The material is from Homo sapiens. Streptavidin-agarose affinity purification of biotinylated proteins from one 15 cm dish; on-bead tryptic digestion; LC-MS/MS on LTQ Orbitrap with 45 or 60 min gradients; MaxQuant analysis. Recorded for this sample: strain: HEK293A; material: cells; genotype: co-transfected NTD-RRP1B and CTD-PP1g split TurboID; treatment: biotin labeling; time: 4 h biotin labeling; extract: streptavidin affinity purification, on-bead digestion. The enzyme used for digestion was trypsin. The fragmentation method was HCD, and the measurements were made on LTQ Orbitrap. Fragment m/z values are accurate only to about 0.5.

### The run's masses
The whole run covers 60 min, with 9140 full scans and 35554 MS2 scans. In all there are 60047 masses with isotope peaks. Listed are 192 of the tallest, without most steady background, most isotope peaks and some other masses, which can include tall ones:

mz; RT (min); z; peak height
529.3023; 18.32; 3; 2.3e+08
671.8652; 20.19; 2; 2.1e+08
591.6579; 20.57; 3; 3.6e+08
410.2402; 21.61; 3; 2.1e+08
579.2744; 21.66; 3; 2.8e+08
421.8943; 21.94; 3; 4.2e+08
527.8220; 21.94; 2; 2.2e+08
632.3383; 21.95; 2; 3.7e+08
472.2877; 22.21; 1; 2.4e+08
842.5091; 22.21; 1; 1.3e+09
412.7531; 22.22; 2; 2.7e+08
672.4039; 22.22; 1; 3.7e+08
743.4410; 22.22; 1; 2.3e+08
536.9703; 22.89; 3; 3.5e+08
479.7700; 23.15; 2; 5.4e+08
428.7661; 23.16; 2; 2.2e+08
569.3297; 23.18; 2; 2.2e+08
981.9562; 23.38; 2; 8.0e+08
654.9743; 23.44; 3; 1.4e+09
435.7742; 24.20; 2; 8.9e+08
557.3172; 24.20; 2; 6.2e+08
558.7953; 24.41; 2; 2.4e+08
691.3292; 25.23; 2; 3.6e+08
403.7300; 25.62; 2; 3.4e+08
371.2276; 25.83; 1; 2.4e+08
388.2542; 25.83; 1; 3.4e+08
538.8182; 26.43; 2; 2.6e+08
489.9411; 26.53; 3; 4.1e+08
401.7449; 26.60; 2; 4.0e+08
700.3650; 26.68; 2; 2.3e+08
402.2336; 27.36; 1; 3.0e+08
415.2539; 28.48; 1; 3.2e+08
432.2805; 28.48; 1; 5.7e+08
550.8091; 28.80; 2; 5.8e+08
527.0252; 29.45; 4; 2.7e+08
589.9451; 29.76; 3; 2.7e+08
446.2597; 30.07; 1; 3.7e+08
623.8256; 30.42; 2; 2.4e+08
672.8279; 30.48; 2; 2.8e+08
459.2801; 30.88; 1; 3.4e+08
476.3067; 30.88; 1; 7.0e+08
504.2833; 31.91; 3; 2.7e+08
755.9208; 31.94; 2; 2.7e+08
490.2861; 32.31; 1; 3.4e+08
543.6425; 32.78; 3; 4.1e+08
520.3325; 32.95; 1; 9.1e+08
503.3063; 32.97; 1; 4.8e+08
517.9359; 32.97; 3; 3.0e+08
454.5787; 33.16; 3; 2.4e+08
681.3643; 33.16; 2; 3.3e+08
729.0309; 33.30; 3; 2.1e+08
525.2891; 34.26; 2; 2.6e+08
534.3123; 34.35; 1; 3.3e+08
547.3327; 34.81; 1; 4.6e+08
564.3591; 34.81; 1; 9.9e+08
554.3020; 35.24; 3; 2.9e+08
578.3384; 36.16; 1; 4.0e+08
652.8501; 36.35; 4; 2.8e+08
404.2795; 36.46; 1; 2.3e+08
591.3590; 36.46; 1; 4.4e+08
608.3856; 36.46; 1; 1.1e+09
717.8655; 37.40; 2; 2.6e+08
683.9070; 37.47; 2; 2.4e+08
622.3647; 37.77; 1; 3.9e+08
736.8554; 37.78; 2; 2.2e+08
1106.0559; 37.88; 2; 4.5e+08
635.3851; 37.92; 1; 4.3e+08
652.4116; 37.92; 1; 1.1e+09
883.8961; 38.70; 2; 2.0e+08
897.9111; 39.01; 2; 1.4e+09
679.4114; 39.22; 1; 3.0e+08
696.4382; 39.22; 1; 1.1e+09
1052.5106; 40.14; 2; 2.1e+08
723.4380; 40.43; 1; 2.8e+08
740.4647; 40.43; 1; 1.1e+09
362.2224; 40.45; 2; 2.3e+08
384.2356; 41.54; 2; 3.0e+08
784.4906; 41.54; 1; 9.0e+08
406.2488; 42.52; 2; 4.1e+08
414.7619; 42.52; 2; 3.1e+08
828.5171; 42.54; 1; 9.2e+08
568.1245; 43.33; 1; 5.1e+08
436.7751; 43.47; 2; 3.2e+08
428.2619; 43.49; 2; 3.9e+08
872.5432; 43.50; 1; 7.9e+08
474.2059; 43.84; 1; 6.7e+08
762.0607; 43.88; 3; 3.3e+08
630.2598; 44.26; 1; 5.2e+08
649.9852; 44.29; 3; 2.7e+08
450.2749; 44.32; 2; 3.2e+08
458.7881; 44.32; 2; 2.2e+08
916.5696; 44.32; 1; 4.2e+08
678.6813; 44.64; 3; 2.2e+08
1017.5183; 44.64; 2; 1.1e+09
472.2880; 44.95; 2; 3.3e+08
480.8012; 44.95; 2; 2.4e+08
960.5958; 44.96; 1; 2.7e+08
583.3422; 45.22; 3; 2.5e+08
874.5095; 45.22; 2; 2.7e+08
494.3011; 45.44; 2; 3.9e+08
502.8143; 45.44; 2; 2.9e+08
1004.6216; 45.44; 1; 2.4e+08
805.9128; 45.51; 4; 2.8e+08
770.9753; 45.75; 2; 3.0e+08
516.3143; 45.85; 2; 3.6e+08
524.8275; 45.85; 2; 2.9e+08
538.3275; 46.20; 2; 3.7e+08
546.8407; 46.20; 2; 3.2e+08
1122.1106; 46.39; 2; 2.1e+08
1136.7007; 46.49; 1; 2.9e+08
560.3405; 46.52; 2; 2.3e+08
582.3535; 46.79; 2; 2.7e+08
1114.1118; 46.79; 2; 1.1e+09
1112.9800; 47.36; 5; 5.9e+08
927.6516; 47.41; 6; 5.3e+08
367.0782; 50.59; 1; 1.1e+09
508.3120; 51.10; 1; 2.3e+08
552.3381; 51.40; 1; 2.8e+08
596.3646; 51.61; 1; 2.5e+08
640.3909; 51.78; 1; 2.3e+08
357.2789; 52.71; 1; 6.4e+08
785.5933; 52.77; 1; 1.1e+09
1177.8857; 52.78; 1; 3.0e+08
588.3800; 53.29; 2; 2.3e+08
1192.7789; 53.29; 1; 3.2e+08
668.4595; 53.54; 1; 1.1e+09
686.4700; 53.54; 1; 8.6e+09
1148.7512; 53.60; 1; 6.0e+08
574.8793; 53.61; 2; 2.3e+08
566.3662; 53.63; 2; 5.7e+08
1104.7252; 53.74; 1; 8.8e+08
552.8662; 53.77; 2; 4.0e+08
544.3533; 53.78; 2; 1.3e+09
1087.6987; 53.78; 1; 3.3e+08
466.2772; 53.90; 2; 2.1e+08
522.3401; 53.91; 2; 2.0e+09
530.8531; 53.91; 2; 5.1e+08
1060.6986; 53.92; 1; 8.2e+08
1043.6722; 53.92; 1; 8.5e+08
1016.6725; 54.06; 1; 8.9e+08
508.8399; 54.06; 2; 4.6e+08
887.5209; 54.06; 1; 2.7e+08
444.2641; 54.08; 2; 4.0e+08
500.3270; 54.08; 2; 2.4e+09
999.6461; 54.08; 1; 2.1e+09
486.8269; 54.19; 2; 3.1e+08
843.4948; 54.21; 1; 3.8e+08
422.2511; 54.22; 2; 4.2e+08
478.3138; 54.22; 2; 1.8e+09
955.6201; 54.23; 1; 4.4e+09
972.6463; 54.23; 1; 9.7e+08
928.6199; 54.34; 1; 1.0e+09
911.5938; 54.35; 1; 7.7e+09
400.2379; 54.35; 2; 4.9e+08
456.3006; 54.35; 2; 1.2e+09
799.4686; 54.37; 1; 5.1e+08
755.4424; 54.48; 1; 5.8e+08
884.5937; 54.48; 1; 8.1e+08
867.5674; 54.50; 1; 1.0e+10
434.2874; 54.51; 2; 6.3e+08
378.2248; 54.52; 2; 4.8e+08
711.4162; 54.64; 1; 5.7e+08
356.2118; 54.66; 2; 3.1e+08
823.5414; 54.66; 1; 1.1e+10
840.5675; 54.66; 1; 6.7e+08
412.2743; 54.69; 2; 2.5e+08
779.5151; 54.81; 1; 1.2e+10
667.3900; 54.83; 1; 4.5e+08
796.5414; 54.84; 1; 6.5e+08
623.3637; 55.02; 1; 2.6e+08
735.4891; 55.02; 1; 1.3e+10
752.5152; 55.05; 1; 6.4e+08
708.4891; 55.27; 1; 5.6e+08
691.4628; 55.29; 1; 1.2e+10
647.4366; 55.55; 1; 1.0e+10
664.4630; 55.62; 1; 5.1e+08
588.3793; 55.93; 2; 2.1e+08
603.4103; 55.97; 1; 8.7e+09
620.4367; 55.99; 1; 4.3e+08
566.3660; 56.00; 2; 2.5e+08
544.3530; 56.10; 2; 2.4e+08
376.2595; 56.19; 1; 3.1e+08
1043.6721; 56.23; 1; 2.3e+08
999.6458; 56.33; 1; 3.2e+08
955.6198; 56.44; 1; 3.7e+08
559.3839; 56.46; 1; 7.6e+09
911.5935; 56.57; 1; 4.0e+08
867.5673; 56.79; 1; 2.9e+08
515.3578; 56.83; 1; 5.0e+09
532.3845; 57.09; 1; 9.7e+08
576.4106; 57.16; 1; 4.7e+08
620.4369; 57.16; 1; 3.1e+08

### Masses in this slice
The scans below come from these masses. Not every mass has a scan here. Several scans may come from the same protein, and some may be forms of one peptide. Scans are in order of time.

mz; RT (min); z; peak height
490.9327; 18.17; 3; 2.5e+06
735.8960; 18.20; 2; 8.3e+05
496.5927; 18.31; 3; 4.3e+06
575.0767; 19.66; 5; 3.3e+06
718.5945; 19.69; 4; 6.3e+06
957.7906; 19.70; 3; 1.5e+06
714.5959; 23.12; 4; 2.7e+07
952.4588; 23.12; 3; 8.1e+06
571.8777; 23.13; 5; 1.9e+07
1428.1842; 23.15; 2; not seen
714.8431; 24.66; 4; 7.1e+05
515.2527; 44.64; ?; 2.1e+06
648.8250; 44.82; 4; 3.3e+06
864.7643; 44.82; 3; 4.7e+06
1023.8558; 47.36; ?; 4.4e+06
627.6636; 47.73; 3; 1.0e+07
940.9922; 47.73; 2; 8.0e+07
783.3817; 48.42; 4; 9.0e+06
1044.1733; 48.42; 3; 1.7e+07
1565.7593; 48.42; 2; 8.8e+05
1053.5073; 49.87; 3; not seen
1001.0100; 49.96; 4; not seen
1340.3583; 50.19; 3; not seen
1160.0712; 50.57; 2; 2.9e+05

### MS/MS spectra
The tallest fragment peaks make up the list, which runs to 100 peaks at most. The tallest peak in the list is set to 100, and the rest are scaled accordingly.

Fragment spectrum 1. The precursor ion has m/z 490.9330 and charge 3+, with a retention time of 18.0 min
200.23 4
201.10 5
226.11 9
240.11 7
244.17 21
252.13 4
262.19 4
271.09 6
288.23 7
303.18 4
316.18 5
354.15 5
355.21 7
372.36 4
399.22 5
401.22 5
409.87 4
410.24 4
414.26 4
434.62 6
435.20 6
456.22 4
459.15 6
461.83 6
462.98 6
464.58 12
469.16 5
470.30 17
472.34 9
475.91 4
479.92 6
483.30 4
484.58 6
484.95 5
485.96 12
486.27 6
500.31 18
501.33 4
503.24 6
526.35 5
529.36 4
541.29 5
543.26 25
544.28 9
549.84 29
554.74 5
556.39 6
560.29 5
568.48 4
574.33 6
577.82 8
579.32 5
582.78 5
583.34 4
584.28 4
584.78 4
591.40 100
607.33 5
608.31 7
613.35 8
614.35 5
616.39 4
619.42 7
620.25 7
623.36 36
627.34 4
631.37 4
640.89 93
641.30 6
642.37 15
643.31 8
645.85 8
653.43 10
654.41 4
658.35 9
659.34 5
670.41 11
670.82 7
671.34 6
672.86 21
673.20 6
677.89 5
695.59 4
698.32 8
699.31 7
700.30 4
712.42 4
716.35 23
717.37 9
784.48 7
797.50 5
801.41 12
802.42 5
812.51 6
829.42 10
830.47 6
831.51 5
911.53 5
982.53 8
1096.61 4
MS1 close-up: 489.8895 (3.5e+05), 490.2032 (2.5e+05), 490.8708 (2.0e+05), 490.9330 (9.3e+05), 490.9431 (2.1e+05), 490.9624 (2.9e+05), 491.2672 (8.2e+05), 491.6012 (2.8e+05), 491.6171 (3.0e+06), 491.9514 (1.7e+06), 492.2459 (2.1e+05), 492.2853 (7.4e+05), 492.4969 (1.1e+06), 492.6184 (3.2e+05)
Likeliest peptide: MNGRTVGIVGNQPK
Probability: 99%
Protein: Propionyl-CoA carboxylase beta chain, mitochondrial (PCCB, P05166)
Ions assigned: 226.11: y2-H2O | 244.17: y2 | 303.18: b3 | 355.21: y3-NH3 | 459.15: b4 | 464.58: b9^2 | 486.27: y4 | 543.26: y5 | 544.28: y5+i | 560.29: b5 | 613.35: y12^2 | 641.30: b6-H2O | 642.37: y6 | 643.31: y6+i | 670.41: y13^2 | 698.32: b7-H2O | 716.35: b7 | 717.37: b7+i | 812.51: y8 | 829.42: b8 | 830.47: b8+i | 911.53: y9

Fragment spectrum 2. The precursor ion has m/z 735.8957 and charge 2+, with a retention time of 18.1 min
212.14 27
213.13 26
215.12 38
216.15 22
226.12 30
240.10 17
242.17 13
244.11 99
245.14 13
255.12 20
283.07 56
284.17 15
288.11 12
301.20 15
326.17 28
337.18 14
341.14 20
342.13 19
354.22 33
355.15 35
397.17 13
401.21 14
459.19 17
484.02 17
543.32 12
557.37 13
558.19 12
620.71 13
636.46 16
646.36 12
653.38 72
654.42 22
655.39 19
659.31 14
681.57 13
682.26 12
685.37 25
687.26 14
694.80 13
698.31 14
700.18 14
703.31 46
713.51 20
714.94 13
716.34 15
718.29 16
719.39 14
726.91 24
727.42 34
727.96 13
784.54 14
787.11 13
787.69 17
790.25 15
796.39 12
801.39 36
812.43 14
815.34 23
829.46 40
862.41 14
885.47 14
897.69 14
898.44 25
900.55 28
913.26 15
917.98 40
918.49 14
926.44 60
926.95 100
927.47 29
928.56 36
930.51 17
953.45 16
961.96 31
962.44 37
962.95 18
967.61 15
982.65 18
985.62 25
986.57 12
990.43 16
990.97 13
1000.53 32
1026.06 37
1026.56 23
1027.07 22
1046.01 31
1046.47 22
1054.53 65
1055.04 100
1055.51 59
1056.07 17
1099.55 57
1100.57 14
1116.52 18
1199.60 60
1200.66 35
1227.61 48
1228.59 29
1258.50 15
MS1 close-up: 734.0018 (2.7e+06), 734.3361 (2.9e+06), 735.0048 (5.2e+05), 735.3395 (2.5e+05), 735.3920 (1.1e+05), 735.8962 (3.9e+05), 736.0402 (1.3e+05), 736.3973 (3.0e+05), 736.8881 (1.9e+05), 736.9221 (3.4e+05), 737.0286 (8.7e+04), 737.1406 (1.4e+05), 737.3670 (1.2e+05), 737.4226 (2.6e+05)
Same neutral mass as scan 1, at another charge and at about the same time. The peaks in common include that scan's b4, b7, b8, y2, y5 and y8.
Likeliest peptide: MNGRTVGIVGNQPK
Probability: 98%
Protein: Propionyl-CoA carboxylase beta chain, mitochondrial (PCCB, P05166)
Ions assigned: 226.12: y2-H2O | 244.11: y2 | 354.22: y3-H2O | 459.19: b4 | 543.32: y5 | 659.31: b6 | 698.31: b7-H2O | 716.34: b7 | 726.91: parent-H2O^2 | 812.43: y8 | 829.46: b8 | 928.56: b9 | 1099.55: b11 | 1100.57: b11+i | 1227.61: b12 | 1228.59: b12+i

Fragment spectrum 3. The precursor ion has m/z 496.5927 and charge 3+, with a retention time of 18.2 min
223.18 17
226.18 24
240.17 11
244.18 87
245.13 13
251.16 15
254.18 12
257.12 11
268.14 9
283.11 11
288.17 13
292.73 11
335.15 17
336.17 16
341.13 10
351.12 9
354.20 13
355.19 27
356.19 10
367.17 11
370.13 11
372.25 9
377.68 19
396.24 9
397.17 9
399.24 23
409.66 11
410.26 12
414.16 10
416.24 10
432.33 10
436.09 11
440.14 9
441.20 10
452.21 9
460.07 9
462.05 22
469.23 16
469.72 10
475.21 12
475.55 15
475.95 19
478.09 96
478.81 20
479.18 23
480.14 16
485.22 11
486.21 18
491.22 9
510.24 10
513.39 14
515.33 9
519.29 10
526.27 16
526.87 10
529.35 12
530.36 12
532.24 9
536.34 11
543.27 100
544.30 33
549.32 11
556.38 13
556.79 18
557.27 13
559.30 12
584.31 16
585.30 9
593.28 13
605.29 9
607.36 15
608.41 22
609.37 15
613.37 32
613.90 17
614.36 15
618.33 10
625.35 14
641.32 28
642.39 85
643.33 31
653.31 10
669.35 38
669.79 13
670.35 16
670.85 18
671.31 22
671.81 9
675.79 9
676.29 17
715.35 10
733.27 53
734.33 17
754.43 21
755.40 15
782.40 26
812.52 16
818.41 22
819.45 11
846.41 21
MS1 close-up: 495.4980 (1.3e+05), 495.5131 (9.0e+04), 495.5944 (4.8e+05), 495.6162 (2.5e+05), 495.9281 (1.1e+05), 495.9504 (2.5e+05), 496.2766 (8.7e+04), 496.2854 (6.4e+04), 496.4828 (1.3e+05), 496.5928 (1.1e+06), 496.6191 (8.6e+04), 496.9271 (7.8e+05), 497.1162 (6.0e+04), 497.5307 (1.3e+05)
Compared with scan 1, this peptide measures about 16.98 Da heavier. Recurring here: that scan's y2, y4, y5, y6, y8, y12^2 and y13^2. Shifted by that mass: scan 1's b7 to 733.27, b8 to 846.41.
Likeliest peptide: M[Oxidation]N[Deamidated]GRTVGIVGNQPK
Probability: 75%
Other candidates: M[Oxidation]NGR[Deamidated]TVGIVGNQPK [5%]
Protein: Propionyl-CoA carboxylase beta chain, mitochondrial (PCCB, P05166)
Ions assigned under the best match: 226.18: y2-H2O | 244.18: y2 | 354.20: y3-H2O | 367.17: b7^2 | 372.25: y3 | 486.21: y4 | 543.27: y5 | 544.30: y5+i | 613.37: y12^2 | 642.39: y6 | 643.33: y6+i | 670.85: y13^2 | 676.29: b6 | 733.27: b7 | 734.33: b7+i | 812.52: y8 | 846.41: b8

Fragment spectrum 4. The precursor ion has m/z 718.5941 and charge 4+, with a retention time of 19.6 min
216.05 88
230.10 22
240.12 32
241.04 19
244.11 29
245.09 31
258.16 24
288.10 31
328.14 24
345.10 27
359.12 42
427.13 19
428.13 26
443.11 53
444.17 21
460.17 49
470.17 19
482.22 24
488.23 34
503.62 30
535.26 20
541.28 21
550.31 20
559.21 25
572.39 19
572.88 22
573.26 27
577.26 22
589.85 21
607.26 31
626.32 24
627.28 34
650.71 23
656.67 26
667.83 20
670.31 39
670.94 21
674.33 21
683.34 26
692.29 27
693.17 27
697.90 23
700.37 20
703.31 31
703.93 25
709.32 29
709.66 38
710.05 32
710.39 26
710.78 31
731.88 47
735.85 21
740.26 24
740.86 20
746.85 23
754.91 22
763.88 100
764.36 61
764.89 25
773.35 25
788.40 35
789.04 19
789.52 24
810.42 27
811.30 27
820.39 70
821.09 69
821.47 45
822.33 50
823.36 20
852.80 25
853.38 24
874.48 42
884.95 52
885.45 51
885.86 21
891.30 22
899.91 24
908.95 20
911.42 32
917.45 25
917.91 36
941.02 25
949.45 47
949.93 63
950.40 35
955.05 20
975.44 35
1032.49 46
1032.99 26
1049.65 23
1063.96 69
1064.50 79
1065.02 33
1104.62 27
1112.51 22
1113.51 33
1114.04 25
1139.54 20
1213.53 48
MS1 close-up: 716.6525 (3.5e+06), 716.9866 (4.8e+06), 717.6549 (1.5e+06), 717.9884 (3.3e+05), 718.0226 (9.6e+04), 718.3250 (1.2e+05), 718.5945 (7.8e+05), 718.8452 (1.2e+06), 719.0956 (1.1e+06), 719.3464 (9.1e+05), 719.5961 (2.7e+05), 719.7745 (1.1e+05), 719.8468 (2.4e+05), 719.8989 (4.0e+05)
Likeliest peptide: SVTNEDVTQEELGGAKTHTTM[Oxidation]SGVAHR
Probability: 99%
Protein: Propionyl-CoA carboxylase beta chain, mitochondrial (PCCB, P05166)
Ions assigned: 288.10: b3 | 482.22: y4 | 626.32: y6 | 710.05: y20^3 | 735.85: y14^2 | 763.88: y15^2 | 773.35: y7 | 820.39: y16^2 | 874.48: y8 | 884.95: y17^2 | 949.93: y18^2 | 975.44: y9 | 1064.50: y20^2 | 1112.51: y10 | 1113.51: y21^2 | 1213.53: y11

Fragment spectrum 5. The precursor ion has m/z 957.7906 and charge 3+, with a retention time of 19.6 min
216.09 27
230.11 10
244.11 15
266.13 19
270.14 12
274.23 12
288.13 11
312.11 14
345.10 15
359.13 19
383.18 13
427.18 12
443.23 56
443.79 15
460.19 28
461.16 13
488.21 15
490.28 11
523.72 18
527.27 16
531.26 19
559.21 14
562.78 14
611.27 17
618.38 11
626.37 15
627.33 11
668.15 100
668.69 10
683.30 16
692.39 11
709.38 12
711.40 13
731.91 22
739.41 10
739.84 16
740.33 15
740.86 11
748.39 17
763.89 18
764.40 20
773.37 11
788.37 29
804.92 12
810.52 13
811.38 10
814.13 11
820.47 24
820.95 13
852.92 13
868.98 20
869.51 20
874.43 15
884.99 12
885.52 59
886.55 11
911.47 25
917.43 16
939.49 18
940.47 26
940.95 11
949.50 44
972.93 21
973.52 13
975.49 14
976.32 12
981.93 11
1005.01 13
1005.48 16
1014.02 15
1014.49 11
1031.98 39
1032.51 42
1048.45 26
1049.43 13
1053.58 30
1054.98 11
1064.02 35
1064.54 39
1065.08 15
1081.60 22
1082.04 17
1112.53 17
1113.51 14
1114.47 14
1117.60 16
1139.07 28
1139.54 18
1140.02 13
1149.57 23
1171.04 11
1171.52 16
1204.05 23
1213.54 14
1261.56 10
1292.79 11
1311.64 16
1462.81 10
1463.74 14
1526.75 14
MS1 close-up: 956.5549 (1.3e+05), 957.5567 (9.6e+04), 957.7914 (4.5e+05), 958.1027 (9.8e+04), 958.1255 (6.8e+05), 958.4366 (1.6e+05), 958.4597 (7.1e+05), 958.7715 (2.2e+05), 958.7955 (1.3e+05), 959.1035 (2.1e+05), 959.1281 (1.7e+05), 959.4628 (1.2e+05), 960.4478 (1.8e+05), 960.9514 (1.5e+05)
Same neutral mass as scan 4, in a different charge state and at about the same time. Recurring here: scan 4's y9, y10, y11, y15^2, y16^2, y17^2, y18^2 and y20^2.
Likeliest peptide: SVTNEDVTQEELGGAKTHTTM[Oxidation]SGVAHR
Probability: 99%
Protein: Propionyl-CoA carboxylase beta chain, mitochondrial (PCCB, P05166)
Ions assigned: 270.14: b3-H2O or y5^2 | 288.13: b3 | 312.11: y2 | 383.18: y3 | 531.26: b5 | 626.37: y6 | 763.89: y15^2 | 773.37: y7 | 820.47: y16^2 | 874.43: y8 | 884.99: y17^2 | 949.50: y18^2 | 975.49: y9 | 1064.02: y20^2 | 1112.53: y10 | 1171.04: y22^2 | 1213.54: y11 | 1292.79: y24^2 | 1526.75: y15

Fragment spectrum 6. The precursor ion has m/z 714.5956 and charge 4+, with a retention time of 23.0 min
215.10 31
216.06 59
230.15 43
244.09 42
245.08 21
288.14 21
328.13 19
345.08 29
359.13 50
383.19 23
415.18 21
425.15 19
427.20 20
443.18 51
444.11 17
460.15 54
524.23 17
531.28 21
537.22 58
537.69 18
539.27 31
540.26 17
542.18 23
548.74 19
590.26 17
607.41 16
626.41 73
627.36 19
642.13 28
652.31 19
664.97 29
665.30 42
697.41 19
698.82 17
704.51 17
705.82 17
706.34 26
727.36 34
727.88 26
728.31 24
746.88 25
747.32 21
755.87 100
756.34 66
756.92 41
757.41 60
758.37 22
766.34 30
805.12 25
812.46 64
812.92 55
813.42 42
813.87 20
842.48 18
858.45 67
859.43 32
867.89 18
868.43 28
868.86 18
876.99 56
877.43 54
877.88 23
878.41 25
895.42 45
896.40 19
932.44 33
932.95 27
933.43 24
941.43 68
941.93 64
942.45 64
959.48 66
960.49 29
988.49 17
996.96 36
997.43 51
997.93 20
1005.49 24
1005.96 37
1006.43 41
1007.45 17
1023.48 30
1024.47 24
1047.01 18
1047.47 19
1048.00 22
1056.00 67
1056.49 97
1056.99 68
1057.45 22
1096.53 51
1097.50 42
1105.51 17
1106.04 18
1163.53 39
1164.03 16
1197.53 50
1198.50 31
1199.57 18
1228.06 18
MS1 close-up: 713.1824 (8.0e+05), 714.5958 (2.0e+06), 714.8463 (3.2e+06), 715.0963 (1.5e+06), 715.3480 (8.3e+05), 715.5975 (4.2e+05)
Compared with scan 4, this peptide measures about 15.99 Da lighter. Shared peaks include that scan's b3 and y6. Shifted by that mass: scan 4's y7 to 757.41, y8 to 858.45, y9 to 959.48, y10 to 1096.53, y11 to 1197.53.
Likeliest peptide: SVTNEDVTQEELGGAKTHTTMSGVAHR
Probability: 99%
Protein: Propionyl-CoA carboxylase beta chain, mitochondrial (PCCB, P05166)
Ions assigned: 288.14: b3 | 383.19: y3 | 531.28: b5 | 539.27: y5 | 548.74: y10^2 | 626.41: y6 | 627.36: y6+i | 727.36: y14^2 or b7-H2O | 755.87: y15^2 | 757.41: y7 | 758.37: y7+i | 766.34: b15^2 | 812.46: y16^2 | 858.45: y8 | 859.43: y8+i | 876.99: y17^2 | 941.43: y18^2 | 959.48: y9 | 960.49: y9+i | 1005.96: y19^2 | 1056.49: y20^2 | 1096.53: y10 | 1097.50: y10+i | 1106.04: y21^2 | 1163.53: y22^2 | 1197.53: y11 | 1198.50: y11+i | 1228.06: y23^2 or b24-H2O^2

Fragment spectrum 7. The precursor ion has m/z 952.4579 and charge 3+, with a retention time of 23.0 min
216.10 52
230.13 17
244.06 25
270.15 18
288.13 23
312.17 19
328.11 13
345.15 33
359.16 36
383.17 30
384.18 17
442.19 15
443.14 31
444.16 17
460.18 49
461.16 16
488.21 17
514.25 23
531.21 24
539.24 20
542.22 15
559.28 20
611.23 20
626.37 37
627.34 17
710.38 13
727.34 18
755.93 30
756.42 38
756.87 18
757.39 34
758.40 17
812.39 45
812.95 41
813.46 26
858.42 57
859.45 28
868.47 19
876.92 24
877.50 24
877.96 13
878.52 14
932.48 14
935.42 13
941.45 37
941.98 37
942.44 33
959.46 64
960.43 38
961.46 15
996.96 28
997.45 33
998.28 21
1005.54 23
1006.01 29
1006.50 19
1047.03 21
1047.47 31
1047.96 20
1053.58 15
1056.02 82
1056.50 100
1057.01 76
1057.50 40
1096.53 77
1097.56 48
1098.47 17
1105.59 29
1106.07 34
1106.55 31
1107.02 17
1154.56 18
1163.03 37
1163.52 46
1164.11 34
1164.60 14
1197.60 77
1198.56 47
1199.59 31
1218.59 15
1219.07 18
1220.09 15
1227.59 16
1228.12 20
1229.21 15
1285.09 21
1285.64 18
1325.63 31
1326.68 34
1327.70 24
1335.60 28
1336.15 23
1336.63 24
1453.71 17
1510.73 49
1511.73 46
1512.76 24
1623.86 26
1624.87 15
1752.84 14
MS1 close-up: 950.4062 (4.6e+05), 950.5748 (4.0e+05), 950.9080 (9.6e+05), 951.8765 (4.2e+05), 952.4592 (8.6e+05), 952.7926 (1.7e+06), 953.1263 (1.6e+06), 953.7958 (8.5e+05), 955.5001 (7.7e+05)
Same neutral mass as scan 6, in a different charge state and at about the same time. The peaks in common include scan 6's y15^2, y16^2, y17^2, y18^2, y19^2, y20^2, y21^2 and y22^2.
Likeliest peptide: SVTNEDVTQEELGGAKTHTTMSGVAHR
Probability: 99%
Protein: Propionyl-CoA carboxylase beta chain, mitochondrial (PCCB, P05166)
Ions assigned: 270.15: b3-H2O or y5^2 | 288.13: b3 | 312.17: y2 | 383.17: y3 | 514.25: b5-NH3 | 531.21: b5 | 539.24: y5 | 542.22: y16^3 | 626.37: y6 | 627.34: y6+i | 727.34: y14^2 or b7-H2O | 755.93: y15^2 | 757.39: y7 | 758.40: y7+i | 812.39: y16^2 | 858.42: y8 | 859.45: y8+i | 876.92: y17^2 | 932.48: y18-H2O^2 | 941.45: y18^2 | 959.46: y9 | 960.43: y9+i | 1005.54: y19^2 | 1047.03: y20-H2O^2 | 1056.50: y20^2 | 1096.53: y10 | 1097.56: y10+i | 1105.59: y21^2 | 1106.55: b21-H2O^2 | 1163.52: y22^2 | 1197.60: y11 | 1198.56: y11+i | 1218.59: y23-H2O^2 | 1227.59: y23^2 | 1285.09: y24^2 | 1325.63: y12 | 1335.60: y25^2 | 1453.71: y14 | 1510.73: y15 | 1511.73: y15+i | 1623.86: y16 | 1624.87: y16+i | 1752.84: y17

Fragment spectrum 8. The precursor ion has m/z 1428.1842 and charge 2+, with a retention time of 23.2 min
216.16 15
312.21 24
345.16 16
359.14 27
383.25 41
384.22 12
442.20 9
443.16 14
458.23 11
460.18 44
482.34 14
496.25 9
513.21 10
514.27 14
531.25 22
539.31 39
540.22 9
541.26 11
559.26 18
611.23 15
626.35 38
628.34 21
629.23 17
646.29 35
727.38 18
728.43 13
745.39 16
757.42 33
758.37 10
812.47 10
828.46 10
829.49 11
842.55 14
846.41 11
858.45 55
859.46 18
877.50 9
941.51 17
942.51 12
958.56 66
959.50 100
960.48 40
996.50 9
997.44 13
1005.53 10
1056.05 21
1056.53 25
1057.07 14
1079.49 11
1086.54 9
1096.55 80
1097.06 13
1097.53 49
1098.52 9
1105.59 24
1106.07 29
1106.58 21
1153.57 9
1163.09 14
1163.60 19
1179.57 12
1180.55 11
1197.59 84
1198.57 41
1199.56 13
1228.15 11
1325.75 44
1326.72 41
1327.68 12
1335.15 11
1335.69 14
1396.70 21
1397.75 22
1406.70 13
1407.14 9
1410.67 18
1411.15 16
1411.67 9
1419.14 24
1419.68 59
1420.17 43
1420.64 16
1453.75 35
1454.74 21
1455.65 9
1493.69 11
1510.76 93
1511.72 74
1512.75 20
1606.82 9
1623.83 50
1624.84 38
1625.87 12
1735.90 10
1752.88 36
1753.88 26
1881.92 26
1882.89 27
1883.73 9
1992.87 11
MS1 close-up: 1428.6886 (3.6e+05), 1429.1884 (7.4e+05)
Same neutral mass as scan 6, at another charge and at about the same time. The peaks in common include scan 6's y9, y10, y11, y16^2, y19^2, y20^2, y21^2 and y22^2.
Likeliest peptide: SVTNEDVTQEELGGAKTHTTMSGVAHR
Probability: 99%
Protein: Propionyl-CoA carboxylase beta chain, mitochondrial (PCCB, P05166)
Ions assigned: 312.21: y2 | 383.25: y3 | 482.34: y4 | 513.21: b5-H2O | 514.27: b5-NH3 | 531.25: b5 | 539.31: y5 | 540.22: y5+i | 626.35: y6 | 628.34: b6-H2O | 646.29: b6 | 727.38: b7-H2O | 745.39: b7 | 757.42: y7 | 758.37: y7+i | 812.47: y16^2 | 828.46: b8-H2O | 846.41: b8 | 858.45: y8 | 859.46: y8+i | 941.51: y9-H2O or y18^2 | 959.50: y9 | 960.48: y9+i | 1005.53: y19^2 | 1056.05: y20^2 | 1079.49: y10-NH3 | 1086.54: b10-NH3 | 1096.55: y10 | 1105.59: y21^2 | 1163.09: y22^2 | 1179.57: y11-H2O | 1197.59: y11 | 1198.57: y11+i | 1325.75: y12 | 1326.72: y12+i | 1335.15: y25^2 | 1396.70: y13 | 1397.75: y13+i | 1419.68: parent-H2O^2 | 1420.17: parent-NH3^2 | 1453.75: y14 | 1454.74: y14+i | 1510.76: y15 | 1511.72: y15+i | 1606.82: y16-NH3 | 1623.83: y16 | 1624.84: y16+i | 1735.90: y17-NH3 | 1752.88: y17 | 1753.88: y17+i | 1881.92: y18 | 1882.89: y18+i

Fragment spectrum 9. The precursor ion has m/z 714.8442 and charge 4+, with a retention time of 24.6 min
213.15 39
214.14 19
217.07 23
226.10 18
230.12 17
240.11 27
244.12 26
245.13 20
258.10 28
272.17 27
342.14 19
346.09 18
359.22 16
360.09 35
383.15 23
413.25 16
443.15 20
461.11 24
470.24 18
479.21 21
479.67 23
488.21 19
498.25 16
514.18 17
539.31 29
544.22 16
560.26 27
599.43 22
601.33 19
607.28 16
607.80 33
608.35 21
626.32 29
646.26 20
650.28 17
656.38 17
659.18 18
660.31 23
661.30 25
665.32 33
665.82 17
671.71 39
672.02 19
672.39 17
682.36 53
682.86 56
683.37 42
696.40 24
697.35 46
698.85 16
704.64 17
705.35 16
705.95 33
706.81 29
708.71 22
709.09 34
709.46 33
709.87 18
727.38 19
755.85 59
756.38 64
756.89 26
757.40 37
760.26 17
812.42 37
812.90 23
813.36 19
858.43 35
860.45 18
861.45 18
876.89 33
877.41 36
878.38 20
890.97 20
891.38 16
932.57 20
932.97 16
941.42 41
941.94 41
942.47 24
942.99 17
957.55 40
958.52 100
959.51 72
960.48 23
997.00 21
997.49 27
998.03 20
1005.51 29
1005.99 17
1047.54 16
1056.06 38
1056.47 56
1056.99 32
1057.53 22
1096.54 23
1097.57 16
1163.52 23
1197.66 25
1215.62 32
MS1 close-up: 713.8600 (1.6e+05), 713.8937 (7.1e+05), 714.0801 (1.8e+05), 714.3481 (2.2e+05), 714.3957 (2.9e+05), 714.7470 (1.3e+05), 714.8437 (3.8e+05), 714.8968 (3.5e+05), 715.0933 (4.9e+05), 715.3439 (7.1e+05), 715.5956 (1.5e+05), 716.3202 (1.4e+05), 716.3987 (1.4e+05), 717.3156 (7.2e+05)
Likeliest peptide: SVTNEDVTQEELGGAKTHTTMSGVAHR at M+1
Probability: 60%
Other candidates: SVTNEDVTQ[Deamidated]EELGGAKTHTTMSGVAHR [15%]; SVTN[Deamidated]EDVTQEELGGAKTHTTMSGVAHR [10%]
Protein: Propionyl-CoA carboxylase beta chain, mitochondrial (PCCB, P05166)
Ions assigned under the best match: 383.15: y3 | 539.31: y5 | 608.35: y6-H2O | 626.32: y6 | 646.26: b6 | 698.85: y13^2 | 727.38: y14^2 or b7-H2O | 756.38: y15^2 | 812.42: y16^2 | 858.43: y8 | 877.41: y17^2 | 941.42: y18^2 | 1005.51: y19^2 | 1056.47: y20^2 | 1096.54: y10 | 1097.57: y10+i | 1197.66: y11

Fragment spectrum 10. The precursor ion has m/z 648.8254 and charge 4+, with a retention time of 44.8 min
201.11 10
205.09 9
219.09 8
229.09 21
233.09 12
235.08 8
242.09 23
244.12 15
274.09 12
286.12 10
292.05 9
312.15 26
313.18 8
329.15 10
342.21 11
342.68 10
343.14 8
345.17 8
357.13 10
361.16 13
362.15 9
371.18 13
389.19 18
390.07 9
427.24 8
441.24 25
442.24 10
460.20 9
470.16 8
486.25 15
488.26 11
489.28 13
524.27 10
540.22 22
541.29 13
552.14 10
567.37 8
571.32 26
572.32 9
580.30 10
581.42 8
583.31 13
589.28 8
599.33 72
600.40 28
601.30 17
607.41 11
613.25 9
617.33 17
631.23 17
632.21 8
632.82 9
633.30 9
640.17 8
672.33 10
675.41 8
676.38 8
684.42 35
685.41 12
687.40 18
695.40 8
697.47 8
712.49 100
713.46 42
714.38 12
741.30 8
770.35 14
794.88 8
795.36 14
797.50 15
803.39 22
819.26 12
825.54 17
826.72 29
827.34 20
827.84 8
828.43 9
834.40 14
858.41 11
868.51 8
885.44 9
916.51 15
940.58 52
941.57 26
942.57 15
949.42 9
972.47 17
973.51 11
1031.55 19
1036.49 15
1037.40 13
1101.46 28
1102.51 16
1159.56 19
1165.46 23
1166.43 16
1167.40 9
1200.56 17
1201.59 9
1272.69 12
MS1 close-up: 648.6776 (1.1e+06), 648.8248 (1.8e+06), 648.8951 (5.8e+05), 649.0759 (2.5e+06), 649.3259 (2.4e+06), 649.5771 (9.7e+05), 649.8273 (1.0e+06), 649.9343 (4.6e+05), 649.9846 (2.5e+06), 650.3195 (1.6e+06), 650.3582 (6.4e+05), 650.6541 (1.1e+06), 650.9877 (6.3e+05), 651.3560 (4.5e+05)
Likeliest peptide: ERISLLLDPGSFVESDM[Oxidation]FVEHR
Probability: 99%
Protein: Propionyl-CoA carboxylase beta chain, mitochondrial (PCCB, P05166)
Ions assigned: 286.12: b2 | 312.15: y2 | 441.24: y3 | 486.25: b4 | 540.22: y4 | 599.33: b5 | 600.40: b5+i | 684.42: a6 | 687.40: y5 | 695.40: b6-NH3 | 712.49: b6 | 713.46: b6+i | 797.50: a7 | 825.54: b7 | 834.40: y6 | 940.58: b8 | 941.57: b8+i | 949.42: y7 | 1036.49: y8 | 1165.46: y9 | 1166.43: y9+i

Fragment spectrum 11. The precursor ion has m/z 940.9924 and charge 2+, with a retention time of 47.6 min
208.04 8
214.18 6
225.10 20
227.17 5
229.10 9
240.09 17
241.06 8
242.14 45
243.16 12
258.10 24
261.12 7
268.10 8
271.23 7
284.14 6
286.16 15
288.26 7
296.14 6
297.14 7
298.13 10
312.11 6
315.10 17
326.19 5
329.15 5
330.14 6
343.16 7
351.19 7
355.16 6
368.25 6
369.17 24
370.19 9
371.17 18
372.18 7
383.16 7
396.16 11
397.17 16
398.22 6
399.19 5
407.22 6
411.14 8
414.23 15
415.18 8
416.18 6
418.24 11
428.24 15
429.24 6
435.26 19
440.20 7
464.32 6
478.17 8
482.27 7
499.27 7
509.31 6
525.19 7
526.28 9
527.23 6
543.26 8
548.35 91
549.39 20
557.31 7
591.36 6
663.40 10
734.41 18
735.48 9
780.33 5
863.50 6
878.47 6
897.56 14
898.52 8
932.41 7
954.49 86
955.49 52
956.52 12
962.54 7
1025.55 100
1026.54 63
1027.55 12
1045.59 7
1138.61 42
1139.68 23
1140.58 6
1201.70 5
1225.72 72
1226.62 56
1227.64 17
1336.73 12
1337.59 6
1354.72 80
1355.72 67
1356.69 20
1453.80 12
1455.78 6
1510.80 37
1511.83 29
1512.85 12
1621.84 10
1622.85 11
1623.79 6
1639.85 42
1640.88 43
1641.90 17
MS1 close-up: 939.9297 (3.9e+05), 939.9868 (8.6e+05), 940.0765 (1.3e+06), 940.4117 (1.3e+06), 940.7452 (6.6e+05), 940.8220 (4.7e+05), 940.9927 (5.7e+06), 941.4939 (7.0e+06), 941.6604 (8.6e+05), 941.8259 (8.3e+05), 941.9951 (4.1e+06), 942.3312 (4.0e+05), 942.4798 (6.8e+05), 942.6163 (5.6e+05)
Likeliest peptide: IQEGVESLAGYADIFLR
Probability: 99%
Protein: Propionyl-CoA carboxylase beta chain, mitochondrial (PCCB, P05166)
Ions assigned: 214.18: a2 | 225.10: b2-NH3 | 242.14: b2 | 271.23: y2-NH3 | 288.26: y2 | 343.16: a3 | 371.17: b3 | 411.14: b4-NH3 | 418.24: y3-NH3 | 428.24: b4 | 435.26: y3 | 499.27: a5 | 509.31: b5-H2O | 527.23: b5 | 548.35: y4 | 549.39: y4+i | 663.40: y5 | 734.41: y6 | 735.48: y6+i | 897.56: y7 | 898.52: y7+i | 954.49: y8 | 955.49: y8+i | 1025.55: y9 | 1026.54: y9+i | 1138.61: y10 | 1139.68: y10+i | 1201.70: b12-NH3 | 1225.72: y11 | 1226.62: y11+i | 1336.73: y12-H2O | 1354.72: y12 | 1355.72: y12+i | 1453.80: y13 | 1510.80: y14 | 1511.83: y14+i | 1621.84: y15-H2O | 1622.85: y15-NH3 | 1623.79: y15-NH3+i | 1639.85: y15 | 1640.88: y15+i

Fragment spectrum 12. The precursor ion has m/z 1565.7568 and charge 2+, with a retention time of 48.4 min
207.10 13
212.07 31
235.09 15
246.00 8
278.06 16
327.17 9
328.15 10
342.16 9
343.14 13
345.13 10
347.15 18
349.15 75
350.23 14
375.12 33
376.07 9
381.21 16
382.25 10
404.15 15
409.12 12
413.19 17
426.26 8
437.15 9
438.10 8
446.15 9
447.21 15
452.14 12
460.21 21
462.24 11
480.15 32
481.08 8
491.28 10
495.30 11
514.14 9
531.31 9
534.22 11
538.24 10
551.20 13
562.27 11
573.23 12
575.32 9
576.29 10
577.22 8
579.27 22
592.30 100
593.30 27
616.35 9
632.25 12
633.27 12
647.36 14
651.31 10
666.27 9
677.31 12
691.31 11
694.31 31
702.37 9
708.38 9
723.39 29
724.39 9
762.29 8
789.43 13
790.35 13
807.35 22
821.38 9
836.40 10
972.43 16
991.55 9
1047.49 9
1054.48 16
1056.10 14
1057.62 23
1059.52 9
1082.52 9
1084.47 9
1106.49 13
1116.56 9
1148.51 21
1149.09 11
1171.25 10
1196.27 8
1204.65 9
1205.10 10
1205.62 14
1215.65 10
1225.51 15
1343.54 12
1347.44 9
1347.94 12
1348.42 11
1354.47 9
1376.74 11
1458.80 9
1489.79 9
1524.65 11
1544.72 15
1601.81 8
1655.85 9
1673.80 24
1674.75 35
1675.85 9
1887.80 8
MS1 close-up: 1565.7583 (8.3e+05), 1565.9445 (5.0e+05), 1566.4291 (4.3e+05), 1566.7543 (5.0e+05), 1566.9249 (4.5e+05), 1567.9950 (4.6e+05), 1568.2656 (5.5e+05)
Likeliest peptide: AYNMVDIIHSVVDEREFFEIMPNYAK
Probability: 99%
Protein: Propionyl-CoA carboxylase beta chain, mitochondrial (PCCB, P05166)
Ions assigned: 207.10: a2 | 235.09: b2 | 349.15: b3 | 350.23: b3+i | 381.21: y3 | 452.14: a4 | 462.24: b4-H2O | 480.15: b4 | 481.08: b4+i | 495.30: y4 | 551.20: a5 | 562.27: b5-NH3 | 575.32: y5-NH3 | 579.27: b5 | 592.30: y5 | 593.30: y5+i | 666.27: a6 | 677.31: b6-NH3 | 694.31: b6 | 723.39: y6 | 724.39: y6+i | 789.43: b7-H2O | 807.35: b7 | 836.40: y7 | 1057.62: b9 | 1116.56: a10 | 1215.65: a11 | 1225.51: b11-H2O | 1544.72: y12 | 1673.80: y13 | 1887.80: y15

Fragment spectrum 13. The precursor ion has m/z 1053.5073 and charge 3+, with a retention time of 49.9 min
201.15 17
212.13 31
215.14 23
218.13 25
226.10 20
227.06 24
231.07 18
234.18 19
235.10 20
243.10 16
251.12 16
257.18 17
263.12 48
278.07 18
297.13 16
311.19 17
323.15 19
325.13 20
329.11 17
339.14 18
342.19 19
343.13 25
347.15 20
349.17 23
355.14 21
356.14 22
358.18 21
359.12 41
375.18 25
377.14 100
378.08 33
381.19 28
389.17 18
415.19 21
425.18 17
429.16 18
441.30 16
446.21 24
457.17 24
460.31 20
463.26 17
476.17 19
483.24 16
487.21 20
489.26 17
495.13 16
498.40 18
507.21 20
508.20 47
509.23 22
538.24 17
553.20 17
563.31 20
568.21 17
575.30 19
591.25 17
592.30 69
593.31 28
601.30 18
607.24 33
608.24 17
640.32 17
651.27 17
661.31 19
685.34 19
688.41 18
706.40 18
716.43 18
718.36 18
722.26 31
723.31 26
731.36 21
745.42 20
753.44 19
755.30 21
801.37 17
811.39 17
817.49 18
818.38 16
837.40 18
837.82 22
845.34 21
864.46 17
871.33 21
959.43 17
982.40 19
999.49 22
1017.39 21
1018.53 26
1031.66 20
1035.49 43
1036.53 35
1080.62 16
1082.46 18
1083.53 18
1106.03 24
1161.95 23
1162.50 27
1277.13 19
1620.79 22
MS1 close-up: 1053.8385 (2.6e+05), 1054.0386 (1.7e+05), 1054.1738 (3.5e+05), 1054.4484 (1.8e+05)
Relative to scan 12, this peptide measures about 28.00 Da heavier. The peaks in common include that scan's y3, y4, y5 and y6. Moved by the same mass: that scan's b2 to 263.12, b3 to 377.14, b4 to 508.20, b5 to 607.24, b6 to 722.26.
Likeliest peptide: [Formyl]-AYNMVDIIHSVVDEREFFEIMPNYAK
Probability: 90%
Protein: Propionyl-CoA carboxylase beta chain, mitochondrial (PCCB, P05166)
Ions assigned: 201.15: y2-NH3 | 218.13: y2 | 235.10: a2 | 263.12: b2 | 349.17: a3 | 359.12: b3-H2O | 377.14: b3 | 378.08: b3+i | 381.19: y3 | 483.24: y8^2 | 495.13: y4 | 508.20: b4 | 575.30: y5-NH3 | 592.30: y5 | 593.31: y5+i | 607.24: b5 | 608.24: b5+i | 722.26: b6 | 723.31: y6 | 837.40: y13^2 | 1106.03: y18^2 | 1161.95: b19^2 | 1277.13: y21^2

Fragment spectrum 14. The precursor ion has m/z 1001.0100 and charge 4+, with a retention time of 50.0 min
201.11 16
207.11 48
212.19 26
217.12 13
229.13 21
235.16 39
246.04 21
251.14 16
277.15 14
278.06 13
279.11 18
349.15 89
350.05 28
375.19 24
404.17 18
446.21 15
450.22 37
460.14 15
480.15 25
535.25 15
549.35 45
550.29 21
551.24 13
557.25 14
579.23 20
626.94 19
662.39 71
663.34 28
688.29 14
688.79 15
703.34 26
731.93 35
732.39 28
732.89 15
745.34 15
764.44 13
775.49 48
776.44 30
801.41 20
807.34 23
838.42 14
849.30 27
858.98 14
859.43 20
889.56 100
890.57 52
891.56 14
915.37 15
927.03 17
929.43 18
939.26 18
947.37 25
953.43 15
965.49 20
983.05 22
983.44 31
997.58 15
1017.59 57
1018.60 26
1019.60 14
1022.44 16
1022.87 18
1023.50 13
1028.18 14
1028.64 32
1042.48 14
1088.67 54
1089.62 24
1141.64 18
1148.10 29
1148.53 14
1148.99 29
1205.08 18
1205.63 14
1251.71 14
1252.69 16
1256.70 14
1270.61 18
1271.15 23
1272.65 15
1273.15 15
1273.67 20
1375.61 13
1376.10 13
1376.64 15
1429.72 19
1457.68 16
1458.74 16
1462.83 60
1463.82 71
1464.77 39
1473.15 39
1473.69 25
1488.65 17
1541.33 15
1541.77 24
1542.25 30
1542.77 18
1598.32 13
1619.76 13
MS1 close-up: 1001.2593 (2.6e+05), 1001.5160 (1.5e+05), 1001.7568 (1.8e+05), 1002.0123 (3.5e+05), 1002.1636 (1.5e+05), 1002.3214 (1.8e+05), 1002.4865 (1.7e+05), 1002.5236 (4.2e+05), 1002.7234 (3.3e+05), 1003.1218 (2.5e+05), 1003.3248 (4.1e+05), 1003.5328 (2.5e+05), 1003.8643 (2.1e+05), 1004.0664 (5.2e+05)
Relative to scan 12, this peptide measures about 870.51 Da heavier. The peaks in common include that scan's b2, b3, b4, b5 and b7. Moved by the same mass: that scan's y3 to 1251.71 (y11 here), y5 to 1462.83 (y13 here).
Likeliest peptide: AYNMVDIIHSVVDEREFFEIMPNYAKNIIVGFAR
Probability: 99%
Protein: Propionyl-CoA carboxylase beta chain, mitochondrial (PCCB, P05166)
Ions assigned: 207.11: a2 | 217.12: b2-H2O | 229.13: y2-NH3 | 235.16: b2 | 246.04: y2 | 349.15: b3 | 350.05: b3+i | 375.19: y3-H2O | 450.22: y4 | 480.15: b4 | 549.35: y5 | 550.29: y5+i | 579.23: b5 | 662.39: y6 | 663.34: y6+i | 731.93: y13^2 | 775.49: y7 | 776.44: y7+i | 807.34: b7 | 889.56: y8 | 890.57: y8+i | 1017.59: y9 | 1018.60: y9+i | 1028.18: y26^3 | 1088.67: y10 | 1089.62: y10+i | 1148.10: b19^2 | 1205.08: b20^2 | 1251.71: y11 | 1272.65: y21^2 | 1375.61: b23^2 | 1429.72: a13 or y24^2 | 1457.68: b13 | 1458.74: b13+i | 1462.83: y13 | 1473.15: y25^2 | 1541.77: y26^2 | 1598.32: y27^2

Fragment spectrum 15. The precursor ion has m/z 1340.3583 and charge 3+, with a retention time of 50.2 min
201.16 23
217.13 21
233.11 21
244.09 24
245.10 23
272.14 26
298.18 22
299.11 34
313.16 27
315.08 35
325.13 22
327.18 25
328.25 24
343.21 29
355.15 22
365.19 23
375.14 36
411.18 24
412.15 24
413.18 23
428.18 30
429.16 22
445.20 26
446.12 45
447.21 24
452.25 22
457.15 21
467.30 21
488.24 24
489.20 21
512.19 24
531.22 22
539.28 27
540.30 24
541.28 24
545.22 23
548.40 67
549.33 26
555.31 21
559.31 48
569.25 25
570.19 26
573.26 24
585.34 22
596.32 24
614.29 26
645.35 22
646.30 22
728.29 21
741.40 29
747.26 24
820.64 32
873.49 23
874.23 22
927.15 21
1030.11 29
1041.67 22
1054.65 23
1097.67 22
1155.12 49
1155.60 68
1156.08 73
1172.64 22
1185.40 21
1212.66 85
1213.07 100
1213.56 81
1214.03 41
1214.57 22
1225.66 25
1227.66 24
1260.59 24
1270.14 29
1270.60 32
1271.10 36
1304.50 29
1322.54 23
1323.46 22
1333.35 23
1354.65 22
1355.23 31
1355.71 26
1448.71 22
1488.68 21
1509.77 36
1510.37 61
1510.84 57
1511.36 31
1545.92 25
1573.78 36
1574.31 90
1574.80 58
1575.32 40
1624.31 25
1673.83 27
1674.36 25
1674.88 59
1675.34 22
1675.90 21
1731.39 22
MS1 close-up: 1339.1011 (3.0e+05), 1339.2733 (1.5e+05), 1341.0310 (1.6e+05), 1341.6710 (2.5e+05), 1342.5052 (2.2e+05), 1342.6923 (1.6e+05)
Likeliest peptide: IMDQAITVGAPVIGLN[Deamidated]DSGGARIQEGVESLAGYADIFLR at M+1
Probability: 85%
Other candidates: IMDQAITVGAPVIGLNDSGGARIQ[Deamidated]EGVESLAGYADIFLR at M+1 [5%]
Protein: Propionyl-CoA carboxylase beta chain, mitochondrial (PCCB, P05166)
Ions assigned under the best match: 217.13: a2 | 488.24: b4 | 541.28: b5-H2O | 548.40: y4 | 549.33: y4+i | 559.31: b5 | 645.35: y5-H2O | 820.64: y15^2 | 1054.65: y19^2 | 1097.67: b11 | 1155.12: y22^2 | 1213.07: y23^2 | 1225.66: y11 | 1270.60: y24^2 | 1354.65: y12 | 1355.23: y26^2 | 1509.77: y29^2 | 1510.84: y14 | 1573.78: y31^2 | 1673.83: y33^2

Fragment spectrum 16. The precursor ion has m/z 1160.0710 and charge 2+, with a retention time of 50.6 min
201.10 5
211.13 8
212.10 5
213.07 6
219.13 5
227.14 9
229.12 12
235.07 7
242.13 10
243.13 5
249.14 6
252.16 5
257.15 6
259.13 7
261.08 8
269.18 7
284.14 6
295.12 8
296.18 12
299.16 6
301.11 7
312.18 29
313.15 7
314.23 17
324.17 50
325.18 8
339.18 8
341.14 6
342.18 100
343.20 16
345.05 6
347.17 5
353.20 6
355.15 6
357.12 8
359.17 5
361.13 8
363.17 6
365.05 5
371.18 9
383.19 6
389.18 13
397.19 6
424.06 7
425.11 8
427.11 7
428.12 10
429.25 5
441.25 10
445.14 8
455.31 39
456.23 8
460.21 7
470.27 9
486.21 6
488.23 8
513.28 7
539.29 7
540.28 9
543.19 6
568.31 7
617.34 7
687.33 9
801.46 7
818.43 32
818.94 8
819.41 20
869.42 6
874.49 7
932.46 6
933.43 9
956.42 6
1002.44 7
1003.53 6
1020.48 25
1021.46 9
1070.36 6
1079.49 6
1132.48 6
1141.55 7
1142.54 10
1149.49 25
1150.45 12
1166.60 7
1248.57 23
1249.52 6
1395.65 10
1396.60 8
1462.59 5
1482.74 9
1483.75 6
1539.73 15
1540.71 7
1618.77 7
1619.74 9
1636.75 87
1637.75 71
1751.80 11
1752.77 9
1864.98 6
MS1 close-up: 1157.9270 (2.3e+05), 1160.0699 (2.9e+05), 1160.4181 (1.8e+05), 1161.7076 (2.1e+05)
Relative to scan 10, the neutral mass is about 273.15 Da lighter. Shared peaks include scan 10's y2, y3, y4 and y5.
Likeliest peptide: [Formyl]-ISLLLDPGSFVESDMFVEHR
Probability: 80%
Other candidates: IS[Formyl]LLLDPGSFVESDMFVEHR [5%]
Protein: Propionyl-CoA carboxylase beta chain, mitochondrial (PCCB, P05166)
Ions assigned under the best match: 201.10: a2 | 211.13: b2-H2O | 229.12: b2 | 295.12: y2-NH3 | 312.18: y2 | 314.23: a3 | 324.17: b3-H2O | 342.18: b3 | 441.25: y3 | 455.31: b4 | 456.23: b4+i | 540.28: y4 | 568.31: b5 | 687.33: y5 | 801.46: y6-NH3 | 818.43: y6 | 818.94: y14^2 | 933.43: y7 | 1002.44: y8-H2O | 1020.48: y8 | 1021.46: y8+i | 1132.48: y9-NH3 | 1149.49: y9 | 1150.45: y9+i | 1248.57: y10 | 1249.52: y10+i | 1395.65: y11 | 1396.60: y11+i | 1482.74: y12 | 1539.73: y13 | 1540.71: y13+i | 1618.77: y14-H2O | 1619.74: y14-NH3 | 1636.75: y14 | 1637.75: y14+i | 1751.80: y15 | 1752.77: y15+i | 1864.98: y16

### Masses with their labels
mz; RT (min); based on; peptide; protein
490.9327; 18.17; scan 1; MNGRTVGIVGNQPK; PCCB
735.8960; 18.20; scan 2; MNGRTVGIVGNQPK; PCCB
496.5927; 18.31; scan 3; M[Oxidation]N[Deamidated]GRTVGIVGNQPK (site uncertain); PCCB
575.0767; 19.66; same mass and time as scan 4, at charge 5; SVTNEDVTQEELGGAKTHTTM[Oxidation]SGVAHR; PCCB
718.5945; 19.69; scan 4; SVTNEDVTQEELGGAKTHTTM[Oxidation]SGVAHR; PCCB
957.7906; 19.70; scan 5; SVTNEDVTQEELGGAKTHTTM[Oxidation]SGVAHR; PCCB
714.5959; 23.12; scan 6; SVTNEDVTQEELGGAKTHTTMSGVAHR; PCCB
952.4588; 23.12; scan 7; SVTNEDVTQEELGGAKTHTTMSGVAHR; PCCB
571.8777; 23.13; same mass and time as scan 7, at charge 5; SVTNEDVTQEELGGAKTHTTMSGVAHR; PCCB
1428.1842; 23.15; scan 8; SVTNEDVTQEELGGAKTHTTMSGVAHR; PCCB
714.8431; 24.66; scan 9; SVTNEDVTQEELGGAKTHTTMSGVAHR at M+1 (modification uncertain); PCCB
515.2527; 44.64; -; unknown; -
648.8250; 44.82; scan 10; ERISLLLDPGSFVESDM[Oxidation]FVEHR; PCCB
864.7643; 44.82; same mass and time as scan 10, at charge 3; ERISLLLDPGSFVESDM[Oxidation]FVEHR; PCCB
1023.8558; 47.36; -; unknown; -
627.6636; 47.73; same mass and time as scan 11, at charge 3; IQEGVESLAGYADIFLR; PCCB
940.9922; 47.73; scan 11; IQEGVESLAGYADIFLR; PCCB
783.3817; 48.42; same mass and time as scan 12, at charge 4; AYNMVDIIHSVVDEREFFEIMPNYAK; PCCB
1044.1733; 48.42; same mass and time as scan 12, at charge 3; AYNMVDIIHSVVDEREFFEIMPNYAK; PCCB
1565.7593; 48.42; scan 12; AYNMVDIIHSVVDEREFFEIMPNYAK; PCCB
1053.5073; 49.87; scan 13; [Formyl]-AYNMVDIIHSVVDEREFFEIMPNYAK; PCCB
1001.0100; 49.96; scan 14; AYNMVDIIHSVVDEREFFEIMPNYAKNIIVGFAR; PCCB
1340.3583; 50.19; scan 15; IMDQAITVGAPVIGLN[Deamidated]DSGGARIQEGVESLAGYADIFLR at M+1; PCCB
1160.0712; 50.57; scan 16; [Formyl]-ISLLLDPGSFVESDMFVEHR (site uncertain); PCCB

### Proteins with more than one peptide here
- Scans 1, 2, 3, 4, 5, 6, 7, 8, 9, 10, 11, 12, 13, 14, 15 and 16: 8 peptides of Propionyl-CoA carboxylase beta chain, mitochondrial (PCCB, P05166). These scans cover residues 68-89, 144-182, 233-259 and 313-360 of its 539 residues.